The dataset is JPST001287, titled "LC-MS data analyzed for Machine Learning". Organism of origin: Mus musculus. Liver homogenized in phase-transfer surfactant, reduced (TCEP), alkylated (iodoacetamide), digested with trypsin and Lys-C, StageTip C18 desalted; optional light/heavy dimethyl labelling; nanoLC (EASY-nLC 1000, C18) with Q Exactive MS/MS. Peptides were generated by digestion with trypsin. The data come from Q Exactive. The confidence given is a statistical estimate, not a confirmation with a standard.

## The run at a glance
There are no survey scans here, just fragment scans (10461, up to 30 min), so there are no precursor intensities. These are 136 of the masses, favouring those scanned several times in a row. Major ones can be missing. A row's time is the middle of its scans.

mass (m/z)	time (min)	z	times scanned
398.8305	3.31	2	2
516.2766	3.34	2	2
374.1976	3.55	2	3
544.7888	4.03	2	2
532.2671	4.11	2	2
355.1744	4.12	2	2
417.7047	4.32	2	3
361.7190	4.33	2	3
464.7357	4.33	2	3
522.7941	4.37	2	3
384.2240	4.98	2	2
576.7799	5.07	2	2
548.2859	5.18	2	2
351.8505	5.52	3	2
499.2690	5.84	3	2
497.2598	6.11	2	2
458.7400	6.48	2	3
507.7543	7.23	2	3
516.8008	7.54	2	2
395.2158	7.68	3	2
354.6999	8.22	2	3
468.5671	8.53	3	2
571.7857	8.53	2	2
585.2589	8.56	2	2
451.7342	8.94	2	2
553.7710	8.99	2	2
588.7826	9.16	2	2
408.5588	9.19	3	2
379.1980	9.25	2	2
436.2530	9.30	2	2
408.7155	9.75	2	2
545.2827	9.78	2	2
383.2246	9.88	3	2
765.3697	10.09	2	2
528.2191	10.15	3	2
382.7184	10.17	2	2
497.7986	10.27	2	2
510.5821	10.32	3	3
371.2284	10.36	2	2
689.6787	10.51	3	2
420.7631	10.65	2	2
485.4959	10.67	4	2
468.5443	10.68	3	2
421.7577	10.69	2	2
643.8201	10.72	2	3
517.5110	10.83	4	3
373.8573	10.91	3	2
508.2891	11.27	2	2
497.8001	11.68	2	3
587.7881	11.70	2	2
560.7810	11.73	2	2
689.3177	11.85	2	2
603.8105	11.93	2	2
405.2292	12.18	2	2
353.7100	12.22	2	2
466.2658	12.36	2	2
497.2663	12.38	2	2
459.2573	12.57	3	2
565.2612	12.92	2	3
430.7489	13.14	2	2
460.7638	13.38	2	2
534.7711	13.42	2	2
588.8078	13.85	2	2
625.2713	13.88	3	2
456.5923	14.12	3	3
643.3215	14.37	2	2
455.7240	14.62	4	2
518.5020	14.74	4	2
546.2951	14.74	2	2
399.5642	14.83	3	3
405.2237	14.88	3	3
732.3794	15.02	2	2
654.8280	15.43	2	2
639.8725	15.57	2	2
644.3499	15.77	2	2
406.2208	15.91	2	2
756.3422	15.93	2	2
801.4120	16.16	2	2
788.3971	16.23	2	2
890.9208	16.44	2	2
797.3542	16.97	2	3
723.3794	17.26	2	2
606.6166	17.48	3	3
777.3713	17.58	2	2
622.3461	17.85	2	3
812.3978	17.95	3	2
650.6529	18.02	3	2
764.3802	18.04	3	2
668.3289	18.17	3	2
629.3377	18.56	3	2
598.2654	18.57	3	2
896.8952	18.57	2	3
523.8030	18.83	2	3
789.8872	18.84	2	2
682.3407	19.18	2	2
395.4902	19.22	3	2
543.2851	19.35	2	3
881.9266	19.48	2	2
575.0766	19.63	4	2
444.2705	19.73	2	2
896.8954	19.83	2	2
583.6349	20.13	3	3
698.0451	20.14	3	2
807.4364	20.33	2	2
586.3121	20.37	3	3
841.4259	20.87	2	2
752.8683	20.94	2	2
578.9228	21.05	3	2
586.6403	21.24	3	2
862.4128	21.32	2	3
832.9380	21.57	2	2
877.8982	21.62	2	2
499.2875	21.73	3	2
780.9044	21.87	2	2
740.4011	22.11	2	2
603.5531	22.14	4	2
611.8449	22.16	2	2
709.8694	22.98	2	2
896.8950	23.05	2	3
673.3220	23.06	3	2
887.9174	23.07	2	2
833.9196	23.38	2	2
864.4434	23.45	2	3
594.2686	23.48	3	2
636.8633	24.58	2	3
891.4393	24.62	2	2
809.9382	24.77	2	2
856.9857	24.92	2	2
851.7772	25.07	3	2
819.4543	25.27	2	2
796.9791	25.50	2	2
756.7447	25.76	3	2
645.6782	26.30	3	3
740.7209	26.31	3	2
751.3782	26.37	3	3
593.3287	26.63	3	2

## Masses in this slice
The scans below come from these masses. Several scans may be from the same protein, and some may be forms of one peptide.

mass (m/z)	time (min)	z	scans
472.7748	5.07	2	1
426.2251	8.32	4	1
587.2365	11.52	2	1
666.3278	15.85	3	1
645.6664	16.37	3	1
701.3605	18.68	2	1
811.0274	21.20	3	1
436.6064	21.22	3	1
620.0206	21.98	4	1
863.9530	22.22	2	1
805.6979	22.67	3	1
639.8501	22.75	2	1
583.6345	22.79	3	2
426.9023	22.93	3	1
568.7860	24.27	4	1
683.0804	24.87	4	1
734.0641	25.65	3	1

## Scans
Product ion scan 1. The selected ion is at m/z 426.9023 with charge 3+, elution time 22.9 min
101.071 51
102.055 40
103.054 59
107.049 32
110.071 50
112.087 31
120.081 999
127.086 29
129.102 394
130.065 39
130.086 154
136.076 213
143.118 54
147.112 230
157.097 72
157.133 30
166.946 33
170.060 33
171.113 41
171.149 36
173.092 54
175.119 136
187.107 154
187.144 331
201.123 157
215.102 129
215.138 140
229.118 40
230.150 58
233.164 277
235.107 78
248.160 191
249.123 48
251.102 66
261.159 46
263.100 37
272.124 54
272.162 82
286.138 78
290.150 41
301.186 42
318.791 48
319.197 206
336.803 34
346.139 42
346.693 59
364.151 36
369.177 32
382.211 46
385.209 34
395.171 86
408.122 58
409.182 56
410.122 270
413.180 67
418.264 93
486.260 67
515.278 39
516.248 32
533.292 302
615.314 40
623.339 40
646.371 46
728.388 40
Peaks accounted for: 147.112 y1 +K | 248.160 y2 +T | 319.197 y3 +A | 418.264 y4 +V | 533.292 y5 +D | 646.371 y6 +I | 215.138 b2 +TL | 272.162 b3 +G | 486.260 b5 +VD | 129.102 y1-H2O | 130.086 y1-NH3 | 230.150 y2-H2O | 301.186 y3-H2O | 201.123 y4-NH3++ | 515.278 y5-H2O | 615.314 b6-H2O | 728.388 b7-H2O | 187.144 a2 | 143.118 int LG-CO | 157.097 int GV | 171.113 int LG | 173.092 int AT | 187.107 int VD-CO | 215.102 int VD | 229.118 int ID | 233.164 int FI-CO | 235.107 int DF-CO | 261.159 int FI | 263.100 int DF | 272.124 int GVD | 286.138 int DVA | 385.209 int LGVD | 120.081 imm(F)
Best match: TLGVDFIDVATK - almost certain

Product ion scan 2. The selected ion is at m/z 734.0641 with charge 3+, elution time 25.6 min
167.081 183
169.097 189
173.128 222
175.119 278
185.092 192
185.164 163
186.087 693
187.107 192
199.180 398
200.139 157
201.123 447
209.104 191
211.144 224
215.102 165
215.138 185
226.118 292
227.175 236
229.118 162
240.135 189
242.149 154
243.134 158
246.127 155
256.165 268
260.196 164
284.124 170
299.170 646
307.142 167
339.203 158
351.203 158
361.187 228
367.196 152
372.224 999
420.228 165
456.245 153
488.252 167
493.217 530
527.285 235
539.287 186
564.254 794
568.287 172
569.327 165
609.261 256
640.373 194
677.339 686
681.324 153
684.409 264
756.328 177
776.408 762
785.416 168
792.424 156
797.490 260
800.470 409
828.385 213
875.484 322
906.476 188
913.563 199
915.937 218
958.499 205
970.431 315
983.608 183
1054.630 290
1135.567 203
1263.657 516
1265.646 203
Peaks accounted for: 175.119 y1 +R | 493.217 y4 +SC[Carbamidomethyl]A | 564.254 y5 +A | 677.339 y6 +L | 776.408 y7 +V | 875.484 y8 +V | 1263.657 y12 | 256.165 b3 +AAL | 569.327 b6 +LEA | 640.373 b7 +A | 240.135 int AAP | 488.252 int PSGFV
Best match: AALLEAAPSLPSGFVVLASC[Carbamidomethyl]AR - highly likely
Further peaks fit a co-eluting peptide: ANLIASVLAQIPQK [z=2] - 186.087 b2 | 299.170 b3 | 372.224 y3 | 797.490 y7 | 1054.630 y10

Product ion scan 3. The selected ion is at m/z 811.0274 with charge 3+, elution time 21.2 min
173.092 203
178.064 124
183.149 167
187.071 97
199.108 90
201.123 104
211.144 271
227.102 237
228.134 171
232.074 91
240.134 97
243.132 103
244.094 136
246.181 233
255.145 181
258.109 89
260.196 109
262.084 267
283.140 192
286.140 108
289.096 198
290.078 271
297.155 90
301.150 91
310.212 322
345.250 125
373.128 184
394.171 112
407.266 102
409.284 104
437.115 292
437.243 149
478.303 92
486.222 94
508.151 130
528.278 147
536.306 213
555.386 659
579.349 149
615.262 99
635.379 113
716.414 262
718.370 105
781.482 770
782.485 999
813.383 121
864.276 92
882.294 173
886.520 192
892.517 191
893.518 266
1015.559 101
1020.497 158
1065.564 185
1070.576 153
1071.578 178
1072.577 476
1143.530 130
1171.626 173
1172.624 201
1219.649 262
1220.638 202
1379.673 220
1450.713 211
Peaks accounted for: 260.196 y2 +LK | 407.266 y3 +F | 478.303 y4 +A | 579.349 y5 +T | 716.414 y6 +H | 886.520 y8 +GI | 1015.559 y9 +E | 1072.577 y10 +G | 1219.649 y11 +F | 1379.673 y12 +C[Carbamidomethyl] | 1450.713 y13 +A | 290.078 b2 +C[Carbamidomethyl]E | 437.115 b3 +M[Oxidation] | 508.151 b4 +A | 882.294 b8 | 528.278 y10-NH3++ | 864.276 b8-H2O | 262.084 a2 | 244.094 int GEG | 286.140 int GEV
Best match: C[Carbamidomethyl]EM[Oxidation]ASTGEVAC[Carbamidomethyl]FGEGIHTAFLK - almost certain

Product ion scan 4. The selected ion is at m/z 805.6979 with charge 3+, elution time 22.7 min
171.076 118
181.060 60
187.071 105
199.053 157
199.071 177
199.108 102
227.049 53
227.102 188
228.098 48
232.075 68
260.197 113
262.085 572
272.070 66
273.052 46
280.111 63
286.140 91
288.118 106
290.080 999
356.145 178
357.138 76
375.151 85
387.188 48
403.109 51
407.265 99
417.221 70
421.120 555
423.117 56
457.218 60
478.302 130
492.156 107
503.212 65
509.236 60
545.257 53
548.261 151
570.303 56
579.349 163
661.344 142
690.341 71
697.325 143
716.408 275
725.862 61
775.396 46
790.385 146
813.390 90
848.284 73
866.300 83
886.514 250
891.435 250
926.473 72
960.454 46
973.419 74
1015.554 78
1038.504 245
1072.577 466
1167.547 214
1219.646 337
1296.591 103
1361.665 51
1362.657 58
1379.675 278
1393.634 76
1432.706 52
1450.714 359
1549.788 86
Compared with scan 3, the neutral mass is about 15.99 Da lighter. Recurring here: that scan's y5, y6, y8, y9, y10, y11, y12 and y13. Shifted by that mass: that scan's b3 to 421.120, b4 to 492.156, b8 to 866.300.
Peaks accounted for: 260.197 y2 +LK | 407.265 y3 +F | 478.302 y4 +A | 579.349 y5 +T | 716.408 y6 +H | 886.514 y8 +GI | 1015.554 y9 +E | 1072.577 y10 +G | 1219.646 y11 +F | 1379.675 y12 +C[Carbamidomethyl] | 690.341 y12++ | 1450.714 y13 +A | 725.862 y13++ | 1549.788 y14 +V | 775.396 y14++ | 290.080 b2 +C[Carbamidomethyl]E | 421.120 b3 +M | 492.156 b4 +A | 866.300 b8 | 1361.665 y12-H2O | 1362.657 y12-NH3 | 1432.706 y13-H2O | 272.070 b2-H2O | 403.109 b3-H2O | 848.284 b8-H2O | 262.085 a2 | 187.071 int GE | 232.075 int AC[Carbamidomethyl] | 286.140 int GEV | 288.118 int TGE | 375.151 int STGE | 387.188 int TGEV | 457.218 int HTAF
Best match: C[Carbamidomethyl]EMASTGEVAC[Carbamidomethyl]FGEGIHTAFLK - almost certain
Further peaks fit a co-eluting peptide: MSPEEFTEIMNQR [z=2] - 417.221 y3 | 548.261 y4 | 661.344 y5 | 790.385 y6 | 891.435 y7 | 1038.504 y8 | 1167.547 y9 | 1296.591 y10 | 1393.634 y11

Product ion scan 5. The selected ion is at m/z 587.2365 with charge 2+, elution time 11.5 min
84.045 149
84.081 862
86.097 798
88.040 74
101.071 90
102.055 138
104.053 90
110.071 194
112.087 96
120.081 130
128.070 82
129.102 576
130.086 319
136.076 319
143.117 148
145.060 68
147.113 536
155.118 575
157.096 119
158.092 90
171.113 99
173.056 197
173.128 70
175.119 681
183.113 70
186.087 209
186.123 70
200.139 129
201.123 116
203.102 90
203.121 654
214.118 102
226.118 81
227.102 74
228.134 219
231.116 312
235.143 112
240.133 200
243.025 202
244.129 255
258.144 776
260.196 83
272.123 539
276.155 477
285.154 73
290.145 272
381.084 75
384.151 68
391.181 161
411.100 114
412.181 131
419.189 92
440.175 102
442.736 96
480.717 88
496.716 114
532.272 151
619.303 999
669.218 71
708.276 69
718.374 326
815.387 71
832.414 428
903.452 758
Peaks accounted for: 147.113 y1 +K | 276.155 y2 +E | 391.181 y3 +D | 231.116 b2 +VM | 129.102 y1-H2O | 130.086 y1-NH3 | 258.144 y2-H2O | 203.121 a2 | 84.045 imm(E-H2O) | 84.081 imm(K-NH3) | 86.097 imm(L/I) | 88.040 imm(D) | 102.055 imm(E) | 104.053 imm(M)
Best match: VMIGESIDEK plus an iron(III) ion in place of three protons (+52.911 Da), site not determined - about even

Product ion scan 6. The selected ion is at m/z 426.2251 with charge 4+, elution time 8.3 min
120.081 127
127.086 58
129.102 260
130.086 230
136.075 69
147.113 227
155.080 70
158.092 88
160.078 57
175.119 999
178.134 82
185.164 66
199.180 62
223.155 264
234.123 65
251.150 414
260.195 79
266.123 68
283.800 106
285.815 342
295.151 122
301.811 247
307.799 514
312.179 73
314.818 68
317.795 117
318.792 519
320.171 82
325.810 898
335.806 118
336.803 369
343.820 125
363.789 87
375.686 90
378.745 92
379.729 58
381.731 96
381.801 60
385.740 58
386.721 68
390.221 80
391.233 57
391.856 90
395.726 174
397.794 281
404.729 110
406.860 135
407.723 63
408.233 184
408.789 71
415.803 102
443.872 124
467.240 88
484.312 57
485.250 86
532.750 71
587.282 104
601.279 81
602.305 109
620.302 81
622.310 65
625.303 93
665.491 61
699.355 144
Peaks accounted for: 147.113 y1 +K | 260.195 y2 +L | 251.150 b2 +HI | 485.250 b4 +SF | 622.310 b5 +H | 375.686 b6++ +Q | 532.750 b9++ +EQG | 601.279 b10++ +H | 443.872 b11+++ +Q | 129.102 y1-H2O | 130.086 y1-NH3 | 484.312 y4-NH3 | 320.171 b3-H2O | 467.240 b4-H2O | 234.123 b4-H2O++ | 223.155 a2 | 120.081 imm(F)
Best match: HISFHQEQGHQLLK - almost certain

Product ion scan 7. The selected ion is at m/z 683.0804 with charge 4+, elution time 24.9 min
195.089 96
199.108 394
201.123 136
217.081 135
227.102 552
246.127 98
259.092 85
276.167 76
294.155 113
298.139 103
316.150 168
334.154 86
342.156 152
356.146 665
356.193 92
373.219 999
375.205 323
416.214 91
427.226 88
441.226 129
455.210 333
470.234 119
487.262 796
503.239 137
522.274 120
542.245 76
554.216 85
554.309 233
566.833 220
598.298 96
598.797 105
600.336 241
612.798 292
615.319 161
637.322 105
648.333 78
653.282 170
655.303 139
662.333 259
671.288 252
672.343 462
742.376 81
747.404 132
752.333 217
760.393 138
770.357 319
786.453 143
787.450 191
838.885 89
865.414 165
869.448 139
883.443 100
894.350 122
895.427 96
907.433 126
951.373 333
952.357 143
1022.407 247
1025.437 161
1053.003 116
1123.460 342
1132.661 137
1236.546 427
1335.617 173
Peaks accounted for: 276.167 y2 +TR | 373.219 y3 +P | 487.262 y4 +N | 615.319 y5 +Q | 672.343 y6 +G | 894.350 y7 +C[Cysteinyl] | 951.373 y8 +G | 1022.407 y9 +A | 1123.460 y10 +T | 1236.546 y11 +L | 1335.617 y12 +V | 838.885 y15++ +FGH | 895.427 y16++ +I | 1053.003 y19++ +SEV | 356.193 y3-NH3 | 470.234 y4-NH3 | 598.298 y5-NH3 | 294.155 int GHV | 298.139 int APE | 316.150 int EVS | 342.156 int FGH | 356.146 int PEE | 441.226 int FGHV | 455.210 int PEEV | 542.245 int PEEVS | 671.288 int PEEVSE
Best match: VAPEEVSEVIFGHVLTAGC[Cysteinyl]GQNPTR - highly likely

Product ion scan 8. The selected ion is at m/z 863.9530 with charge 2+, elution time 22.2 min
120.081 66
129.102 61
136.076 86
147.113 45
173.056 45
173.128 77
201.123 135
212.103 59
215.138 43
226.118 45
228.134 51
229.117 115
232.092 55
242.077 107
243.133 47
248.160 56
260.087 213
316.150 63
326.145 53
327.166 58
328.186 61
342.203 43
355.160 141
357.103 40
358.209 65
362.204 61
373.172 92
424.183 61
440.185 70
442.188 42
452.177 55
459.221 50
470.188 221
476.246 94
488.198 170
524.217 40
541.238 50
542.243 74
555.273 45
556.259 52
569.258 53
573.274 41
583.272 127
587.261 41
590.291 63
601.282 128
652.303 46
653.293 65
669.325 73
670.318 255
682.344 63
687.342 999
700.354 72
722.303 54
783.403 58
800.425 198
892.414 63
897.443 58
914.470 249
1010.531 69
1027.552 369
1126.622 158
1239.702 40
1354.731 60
Peaks accounted for: 147.113 y1 +K | 248.160 y2 +T | 362.204 y3 +N | 476.246 y4 +N | 590.291 y5 +N | 687.342 y6 +P | 800.425 y7 +L | 914.470 y8 +N | 1027.552 y9 +I | 1126.622 y10 +V | 1239.702 y11 +L | 1354.731 y12 +D | 173.056 b2 +DG | 260.087 b3 +S | 373.172 b4 +I | 488.198 b5 +D | 601.282 b6 +L | 700.354 b7 +V | 129.102 y1-H2O | 459.221 y4-NH3 | 669.325 y6-H2O | 670.318 y6-NH3 | 783.403 y7-NH3 | 897.443 y8-NH3 | 1010.531 y9-NH3 | 242.077 b3-H2O | 355.160 b4-H2O | 470.188 b5-H2O | 583.272 b6-H2O | 682.344 b7-H2O | 232.092 a3 | 173.128 int SI-CO | 201.123 int SI | 212.103 int PN | 228.134 int IN | 229.117 int ID | 316.150 int SID | 326.145 int PNN | 328.186 int DLV | 342.203 int IDL | 440.185 int PNNN | 541.238 int PNNNT
Best match: DGSIDLVINLPNNNTK - almost certain

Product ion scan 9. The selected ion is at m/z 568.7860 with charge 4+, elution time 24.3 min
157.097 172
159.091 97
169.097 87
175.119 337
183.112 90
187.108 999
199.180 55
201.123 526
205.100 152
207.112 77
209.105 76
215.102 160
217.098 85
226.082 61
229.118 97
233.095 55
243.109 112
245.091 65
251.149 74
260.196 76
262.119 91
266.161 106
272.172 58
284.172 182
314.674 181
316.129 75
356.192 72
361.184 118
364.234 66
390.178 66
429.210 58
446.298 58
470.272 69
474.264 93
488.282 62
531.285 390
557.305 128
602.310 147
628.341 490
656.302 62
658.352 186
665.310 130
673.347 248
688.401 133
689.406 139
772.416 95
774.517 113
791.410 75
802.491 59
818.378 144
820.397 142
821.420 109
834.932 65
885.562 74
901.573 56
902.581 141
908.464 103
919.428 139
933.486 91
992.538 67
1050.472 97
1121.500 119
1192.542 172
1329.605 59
Peaks accounted for: 284.172 y2 +HK | 470.272 y4 +SV | 557.305 y5 +S | 658.352 y6 +T | 818.378 y7 +C[Carbamidomethyl] | 919.428 y8 +T | 1050.472 y9 +M | 1121.500 y10 +A | 1192.542 y11 +A | 1329.605 y12 +H | 665.310 y12++ | 834.932 y15++ +LLI | 215.102 b2 +DV | 266.161 y2-H2O | 656.302 y12-H2O++ | 187.108 a2 | 356.192 int NQL | 361.184 int VFN | 364.234 int LIH | 390.178 int FNQ
Best match: DVFNQLLIHAAMTC[Carbamidomethyl]TSSVHK - almost certain

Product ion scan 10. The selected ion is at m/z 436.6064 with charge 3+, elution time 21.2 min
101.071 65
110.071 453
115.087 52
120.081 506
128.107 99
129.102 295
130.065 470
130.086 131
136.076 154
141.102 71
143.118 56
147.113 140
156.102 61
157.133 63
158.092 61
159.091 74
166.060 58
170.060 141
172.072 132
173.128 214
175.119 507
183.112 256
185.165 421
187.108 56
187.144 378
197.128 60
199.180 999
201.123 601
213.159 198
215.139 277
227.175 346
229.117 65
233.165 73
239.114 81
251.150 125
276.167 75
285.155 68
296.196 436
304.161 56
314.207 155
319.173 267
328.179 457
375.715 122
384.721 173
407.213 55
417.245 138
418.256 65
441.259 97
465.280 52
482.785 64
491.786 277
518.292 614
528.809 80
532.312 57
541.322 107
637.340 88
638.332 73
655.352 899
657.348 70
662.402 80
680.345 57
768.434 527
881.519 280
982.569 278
Peaks accounted for: 175.119 y1 +R | 304.161 y2 +E | 417.245 y3 +L | 518.292 y4 +T | 655.352 y5 +H | 328.179 y5++ | 768.434 y6 +L | 384.721 y6++ | 881.519 y7 +L | 441.259 y7++ | 982.569 y8 +T | 491.786 y8++ | 541.322 y9++ +V | 227.175 b2 +IL | 158.092 y1-NH3 | 637.340 y5-H2O | 319.173 y5-H2O++ | 375.715 y6-H2O++ | 482.785 y8-H2O++ | 532.312 y9-H2O++ | 199.180 a2 | 173.128 int VT-CO | 183.112 int VT-H2O | 185.165 int LV-CO | 187.144 int TL-CO | 197.128 int TL-H2O | 201.123 int VT | 213.159 int LV | 215.139 int TL | 239.114 int HT | 251.150 int LH | 296.196 int LVT-H2O | 314.207 int LVT | 465.280 int TLLH | 110.071 imm(H)
Best match: ILVTLLHTLER - almost certain

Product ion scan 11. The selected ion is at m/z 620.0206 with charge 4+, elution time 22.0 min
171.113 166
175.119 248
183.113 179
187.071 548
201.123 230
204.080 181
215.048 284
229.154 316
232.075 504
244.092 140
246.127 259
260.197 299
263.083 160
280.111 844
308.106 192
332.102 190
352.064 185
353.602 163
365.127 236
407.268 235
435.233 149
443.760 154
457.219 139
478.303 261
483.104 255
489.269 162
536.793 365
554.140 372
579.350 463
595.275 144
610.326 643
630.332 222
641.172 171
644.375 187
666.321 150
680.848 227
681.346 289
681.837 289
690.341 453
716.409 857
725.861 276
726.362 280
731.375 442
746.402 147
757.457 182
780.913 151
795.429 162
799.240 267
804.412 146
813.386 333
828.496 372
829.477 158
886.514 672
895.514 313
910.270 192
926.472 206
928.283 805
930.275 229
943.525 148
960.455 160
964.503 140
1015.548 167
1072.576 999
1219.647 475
Against scan 4, this peptide measures about 61.98 Da heavier. The peaks in common include scan 4's y5, y6, y8, y9, y10, y11, y12++ and y13++. Shifted by that mass: that scan's b2 to 352.064, b3 to 483.104, b4 to 554.140, b8 to 928.283.
Peaks accounted for: 260.197 y2 +LK | 407.268 y3 +F | 478.303 y4 +A | 579.350 y5 +T | 716.409 y6 +H | 886.514 y8 +GI | 443.760 y8++ | 1015.548 y9 +E | 1072.576 y10 +G | 536.793 y10++ | 1219.647 y11 +F | 610.326 y11++ | 690.341 y12++ +C[Carbamidomethyl] | 725.861 y13++ +A | 352.064 b2 +C[Cysteinyl]E | 483.104 b3 +M | 554.140 b4 +A | 641.172 b5 +S | 799.240 b7 +TG | 928.283 b8 +E | 910.270 b8-H2O | 171.113 int VA | 187.071 int GE | 204.080 int AC[Carbamidomethyl]-CO | 232.075 int AC[Carbamidomethyl] | 244.092 int GEG | 280.111 int C[Carbamidomethyl]F-CO | 308.106 int C[Carbamidomethyl]F | 365.127 int C[Carbamidomethyl]FG | 457.219 int HTAF | 726.362 y13++ iso1
Best match: C[Cysteinyl]EMASTGEVAC[Carbamidomethyl]FGEGIHTAFLK - highly likely

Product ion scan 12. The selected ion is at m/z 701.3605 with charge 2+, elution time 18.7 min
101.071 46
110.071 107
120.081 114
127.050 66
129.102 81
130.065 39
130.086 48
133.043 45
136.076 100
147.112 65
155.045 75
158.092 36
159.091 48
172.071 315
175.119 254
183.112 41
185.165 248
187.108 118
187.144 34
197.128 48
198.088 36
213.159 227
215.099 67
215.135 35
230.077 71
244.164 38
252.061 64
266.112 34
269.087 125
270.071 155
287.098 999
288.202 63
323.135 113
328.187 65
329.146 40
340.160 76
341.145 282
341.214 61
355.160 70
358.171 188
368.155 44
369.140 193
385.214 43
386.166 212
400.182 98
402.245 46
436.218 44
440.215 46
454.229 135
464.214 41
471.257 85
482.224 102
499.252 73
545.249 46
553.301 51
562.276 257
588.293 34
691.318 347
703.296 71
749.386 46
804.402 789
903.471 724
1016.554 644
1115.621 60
Peaks accounted for: 175.119 y1 +R | 288.202 y2 +L | 402.245 y3 +N | 562.276 y4 +C[Carbamidomethyl] | 691.318 y5 +E | 804.402 y6 +I | 903.471 y7 +V | 1016.554 y8 +L | 1115.621 y9 +V | 172.071 b2 +GN | 287.098 b3 +D | 386.166 b4 +V | 499.252 b5 +L | 158.092 y1-NH3 | 545.249 y4-NH3 | 155.045 b2-NH3 | 269.087 b3-H2O | 270.071 b3-NH3 | 368.155 b4-H2O | 369.140 b4-NH3 | 482.224 b5-NH3 | 358.171 a4 | 471.257 a5 | 185.165 int VL-CO | 213.159 int VL | 230.077 int ND | 328.187 int DVL | 329.146 int NDV | 133.043 imm(C(cam))
Best match: GNDVLVIEC[Carbamidomethyl]NLR - almost certain

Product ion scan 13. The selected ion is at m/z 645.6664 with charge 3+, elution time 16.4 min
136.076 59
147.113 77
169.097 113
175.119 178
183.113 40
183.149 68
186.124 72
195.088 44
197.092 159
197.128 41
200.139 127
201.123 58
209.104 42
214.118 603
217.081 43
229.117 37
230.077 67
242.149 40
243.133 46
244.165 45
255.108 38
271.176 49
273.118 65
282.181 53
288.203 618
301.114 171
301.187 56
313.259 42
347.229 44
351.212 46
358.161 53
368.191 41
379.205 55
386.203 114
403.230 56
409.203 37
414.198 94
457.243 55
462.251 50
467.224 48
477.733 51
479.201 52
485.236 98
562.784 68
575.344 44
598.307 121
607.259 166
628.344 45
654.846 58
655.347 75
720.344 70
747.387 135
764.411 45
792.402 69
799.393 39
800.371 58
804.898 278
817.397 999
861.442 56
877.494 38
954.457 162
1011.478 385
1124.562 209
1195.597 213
Peaks accounted for: 175.119 y1 +R | 479.201 y4 +SGC[Carbamidomethyl] | 607.259 y6 +GA | 720.344 y7 +L | 817.397 y8 +P | 409.203 y8++ | 954.457 y9 +H | 477.733 y9++ | 1011.478 y10 +G | 1124.562 y11 +L | 562.784 y11++ | 1195.597 y12 +A | 598.307 y12++ | 654.846 y13++ +I | 747.387 y16++ +GGA | 804.898 y17++ +D | 861.442 y18++ +I | 214.118 b2 +VN | 799.393 y8-H2O | 800.371 y8-NH3 | 197.092 b2-NH3 | 186.124 a2 | 195.088 int GH | 201.123 int ID-CO | 229.117 int ID | 230.077 int DGG | 242.149 int GAI | 273.118 int GASG | 301.114 int DGGA | 655.347 y13++ iso1
Best match: VNIDGGAIALGHPLGASGC[Carbamidomethyl]R - almost certain

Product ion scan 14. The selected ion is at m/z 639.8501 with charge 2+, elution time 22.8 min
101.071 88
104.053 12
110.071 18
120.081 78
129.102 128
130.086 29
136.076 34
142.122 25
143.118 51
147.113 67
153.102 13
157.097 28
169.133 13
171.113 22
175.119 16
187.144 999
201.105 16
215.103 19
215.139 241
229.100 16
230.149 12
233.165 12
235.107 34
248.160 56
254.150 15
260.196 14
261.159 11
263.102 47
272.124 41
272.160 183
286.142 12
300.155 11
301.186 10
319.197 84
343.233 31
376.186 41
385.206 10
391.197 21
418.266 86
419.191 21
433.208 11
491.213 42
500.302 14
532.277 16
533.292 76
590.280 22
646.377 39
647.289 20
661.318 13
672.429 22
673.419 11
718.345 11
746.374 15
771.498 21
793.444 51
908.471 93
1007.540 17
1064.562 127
The same neutral mass as scan 1, at another charge and at about the same time. Shared peaks include that scan's b2, b3, y1, y2, y3, y4, y5 and y6.
Peaks accounted for: 147.113 y1 +K | 248.160 y2 +T | 319.197 y3 +A | 418.266 y4 +V | 533.292 y5 +D | 646.377 y6 +I | 793.444 y7 +F | 908.471 y8 +D | 1007.540 y9 +V | 1064.562 y10 +G | 215.139 b2 +TL | 272.160 b3 +G | 129.102 y1-H2O | 130.086 y1-NH3 | 230.149 y2-H2O | 301.186 y3-H2O | 254.150 b3-H2O | 187.144 a2 | 143.118 int LG-CO | 157.097 int GV | 171.113 int LG | 215.103 int VD | 233.165 int FI-CO | 235.107 int DF-CO | 261.159 int FI | 263.102 int DF | 272.124 int GVD | 376.186 int DFI | 385.206 int LGVD | 419.191 int GVDF | 491.213 int DFID | 120.081 imm(F)
Best match: TLGVDFIDVATK - almost certain

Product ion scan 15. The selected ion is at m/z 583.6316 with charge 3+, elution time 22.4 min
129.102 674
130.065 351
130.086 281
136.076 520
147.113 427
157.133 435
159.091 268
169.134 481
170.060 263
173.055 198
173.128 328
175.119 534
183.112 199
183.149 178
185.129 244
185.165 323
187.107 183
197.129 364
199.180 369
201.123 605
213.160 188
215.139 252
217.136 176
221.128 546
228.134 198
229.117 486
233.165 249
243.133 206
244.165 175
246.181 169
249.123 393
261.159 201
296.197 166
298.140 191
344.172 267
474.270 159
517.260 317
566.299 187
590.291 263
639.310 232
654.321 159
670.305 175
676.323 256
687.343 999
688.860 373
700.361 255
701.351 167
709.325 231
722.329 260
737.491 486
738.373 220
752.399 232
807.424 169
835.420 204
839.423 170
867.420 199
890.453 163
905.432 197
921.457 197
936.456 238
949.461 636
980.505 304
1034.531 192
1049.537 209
Compared with scan 8, the neutral mass is about 21.98 Da heavier. The peaks in common include scan 8's b2, y1, y5 and y6. Moved by the same mass: that scan's b7 to 722.329.
Peaks accounted for: 147.113 y1 +K | 590.291 y5 | 687.343 y6 +P | 344.172 y6++ | 688.860 y12++ | 173.055 b2 +DG | 722.329 b7 | 835.420 b8 +I | 949.461 b9 +N | 129.102 y1-H2O | 130.086 y1-NH3 | 807.424 a8
Best match: DGSIDLVINLPNNNTK and a sodium ion in place of a proton (+21.982 Da), position not fixed by the fragments - highly likely

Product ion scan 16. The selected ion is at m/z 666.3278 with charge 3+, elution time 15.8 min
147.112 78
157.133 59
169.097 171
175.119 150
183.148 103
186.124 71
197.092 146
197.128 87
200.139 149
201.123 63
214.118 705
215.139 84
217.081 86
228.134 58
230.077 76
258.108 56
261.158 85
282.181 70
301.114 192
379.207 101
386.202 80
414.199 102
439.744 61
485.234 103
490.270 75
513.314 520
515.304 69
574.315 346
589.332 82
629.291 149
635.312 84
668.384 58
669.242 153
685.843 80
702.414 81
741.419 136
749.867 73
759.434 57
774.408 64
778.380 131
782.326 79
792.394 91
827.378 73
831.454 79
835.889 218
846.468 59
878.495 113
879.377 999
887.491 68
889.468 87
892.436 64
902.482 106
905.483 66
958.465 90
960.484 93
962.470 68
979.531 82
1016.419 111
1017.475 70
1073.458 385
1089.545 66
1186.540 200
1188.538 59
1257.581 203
Compared with scan 13, the neutral mass is about 61.98 Da heavier. The peaks in common include scan 13's b2 and y1. Shifted by that mass: that scan's y6 to 669.242, y7 to 782.326, y8 to 879.377, y10 to 1073.458, y11 to 1186.540.
Peaks accounted for: 175.119 y1 +R | 669.242 y6 | 782.326 y7 +L | 879.377 y8 +P | 1073.458 y10 +GH | 1186.540 y11 +L | 1257.581 y12 +A | 629.291 y12++ | 685.843 y13++ +I | 749.867 y15++ +GA | 778.380 y16++ +G | 835.889 y17++ +D | 892.436 y18++ +I | 214.118 b2 +VN | 827.378 y17-NH3++ | 197.092 b2-NH3 | 186.124 a2 | 200.139 int NI-CO | 228.134 int NI | 230.077 int DGG | 301.114 int DGGA | 379.207 int ALGH
Best match: VNIDGGAIALGHPLGASGC[Cysteinyl]R - more likely than not

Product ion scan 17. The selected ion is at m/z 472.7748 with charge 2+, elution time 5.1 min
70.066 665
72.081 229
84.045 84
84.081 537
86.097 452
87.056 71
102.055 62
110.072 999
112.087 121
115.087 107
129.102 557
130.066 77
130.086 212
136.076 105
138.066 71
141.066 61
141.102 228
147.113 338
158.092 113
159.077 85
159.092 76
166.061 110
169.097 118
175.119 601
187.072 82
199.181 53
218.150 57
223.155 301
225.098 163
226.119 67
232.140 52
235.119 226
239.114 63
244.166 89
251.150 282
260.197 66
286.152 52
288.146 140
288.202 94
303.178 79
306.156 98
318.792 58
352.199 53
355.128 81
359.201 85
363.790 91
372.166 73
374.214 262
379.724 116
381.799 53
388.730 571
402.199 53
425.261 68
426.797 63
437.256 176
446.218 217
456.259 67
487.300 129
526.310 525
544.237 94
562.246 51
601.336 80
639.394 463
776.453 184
Peaks accounted for: 175.119 y1 +R | 288.202 y2 +L | 425.261 y3 +H | 526.310 y4 +T | 639.394 y5 +L | 776.453 y6 +H | 388.730 y6++ | 437.256 y7++ +P | 169.097 b2 +AP | 306.156 b3 +H | 158.092 y1-NH3 | 379.724 y6-H2O++ | 288.146 b3-H2O | 141.102 a2 | 223.155 int HL-CO | 235.119 int PH | 239.114 int TH | 251.150 int HL | 352.199 int HLT | 70.066 imm(P) | 86.097 imm(L/I) | 110.072 imm(H) | 112.087 imm(R-NH3)
Best match: APHLTHLR - almost certain

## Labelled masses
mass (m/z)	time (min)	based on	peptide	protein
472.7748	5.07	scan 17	APHLTHLR	Acat2
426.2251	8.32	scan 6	HISFHQEQGHQLLK	Tpmt
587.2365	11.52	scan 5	VMIGESIDEK with an iron(III) ion in place of three protons (+52.911 Da); the site is not settled (only a guess)	Cps1, if the peptide is right
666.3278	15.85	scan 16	VNIDGGAIALGHPLGASGC[Cysteinyl]R (uncertain)	Acat2, if the peptide is right
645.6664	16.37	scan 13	VNIDGGAIALGHPLGASGC[Carbamidomethyl]R	Acat2
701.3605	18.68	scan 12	GNDVLVIEC[Carbamidomethyl]NLR	Cps1
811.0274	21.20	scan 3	C[Carbamidomethyl]EM[Oxidation]ASTGEVAC[Carbamidomethyl]FGEGIHTAFLK	Cps1
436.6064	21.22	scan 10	ILVTLLHTLER	Acat2
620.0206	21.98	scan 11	C[Cysteinyl]EMASTGEVAC[Carbamidomethyl]FGEGIHTAFLK	Cps1
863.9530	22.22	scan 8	DGSIDLVINLPNNNTK	Cps1
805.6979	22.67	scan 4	C[Carbamidomethyl]EMASTGEVAC[Carbamidomethyl]FGEGIHTAFLK	Cps1
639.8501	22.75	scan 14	TLGVDFIDVATK	Cps1
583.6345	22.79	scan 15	DGSIDLVINLPNNNTK with a sodium ion in place of a proton (+21.982 Da) (unlocalised)	Cps1
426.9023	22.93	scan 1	TLGVDFIDVATK	Cps1
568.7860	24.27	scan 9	DVFNQLLIHAAMTC[Carbamidomethyl]TSSVHK	Ttc38
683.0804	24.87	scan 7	VAPEEVSEVIFGHVLTAGC[Cysteinyl]GQNPTR	Acat2
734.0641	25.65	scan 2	AALLEAAPSLPSGFVVLASC[Carbamidomethyl]AR	Shpk

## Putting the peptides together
- Scans 1, 3, 4, 8, 11, 12, 14 and 15: 4 peptides of Carbamoyl-phosphate synthase [ammonia], mitochondrial (Cps1, Q8C196). These scans cover residues 1248-1259, 1270-1281, 1327-1348 and 1429-1444 of its 1500 residues. Scan 5 may belong here too.
- Scans 7, 10, 13 and 17: 4 peptides of Acetyl-CoA acetyltransferase, cytosolic (Acat2, Q8CAY6). These scans cover residues 47-71, 125-132 and 342-372 of its 397 residues. Scan 16 may belong here too.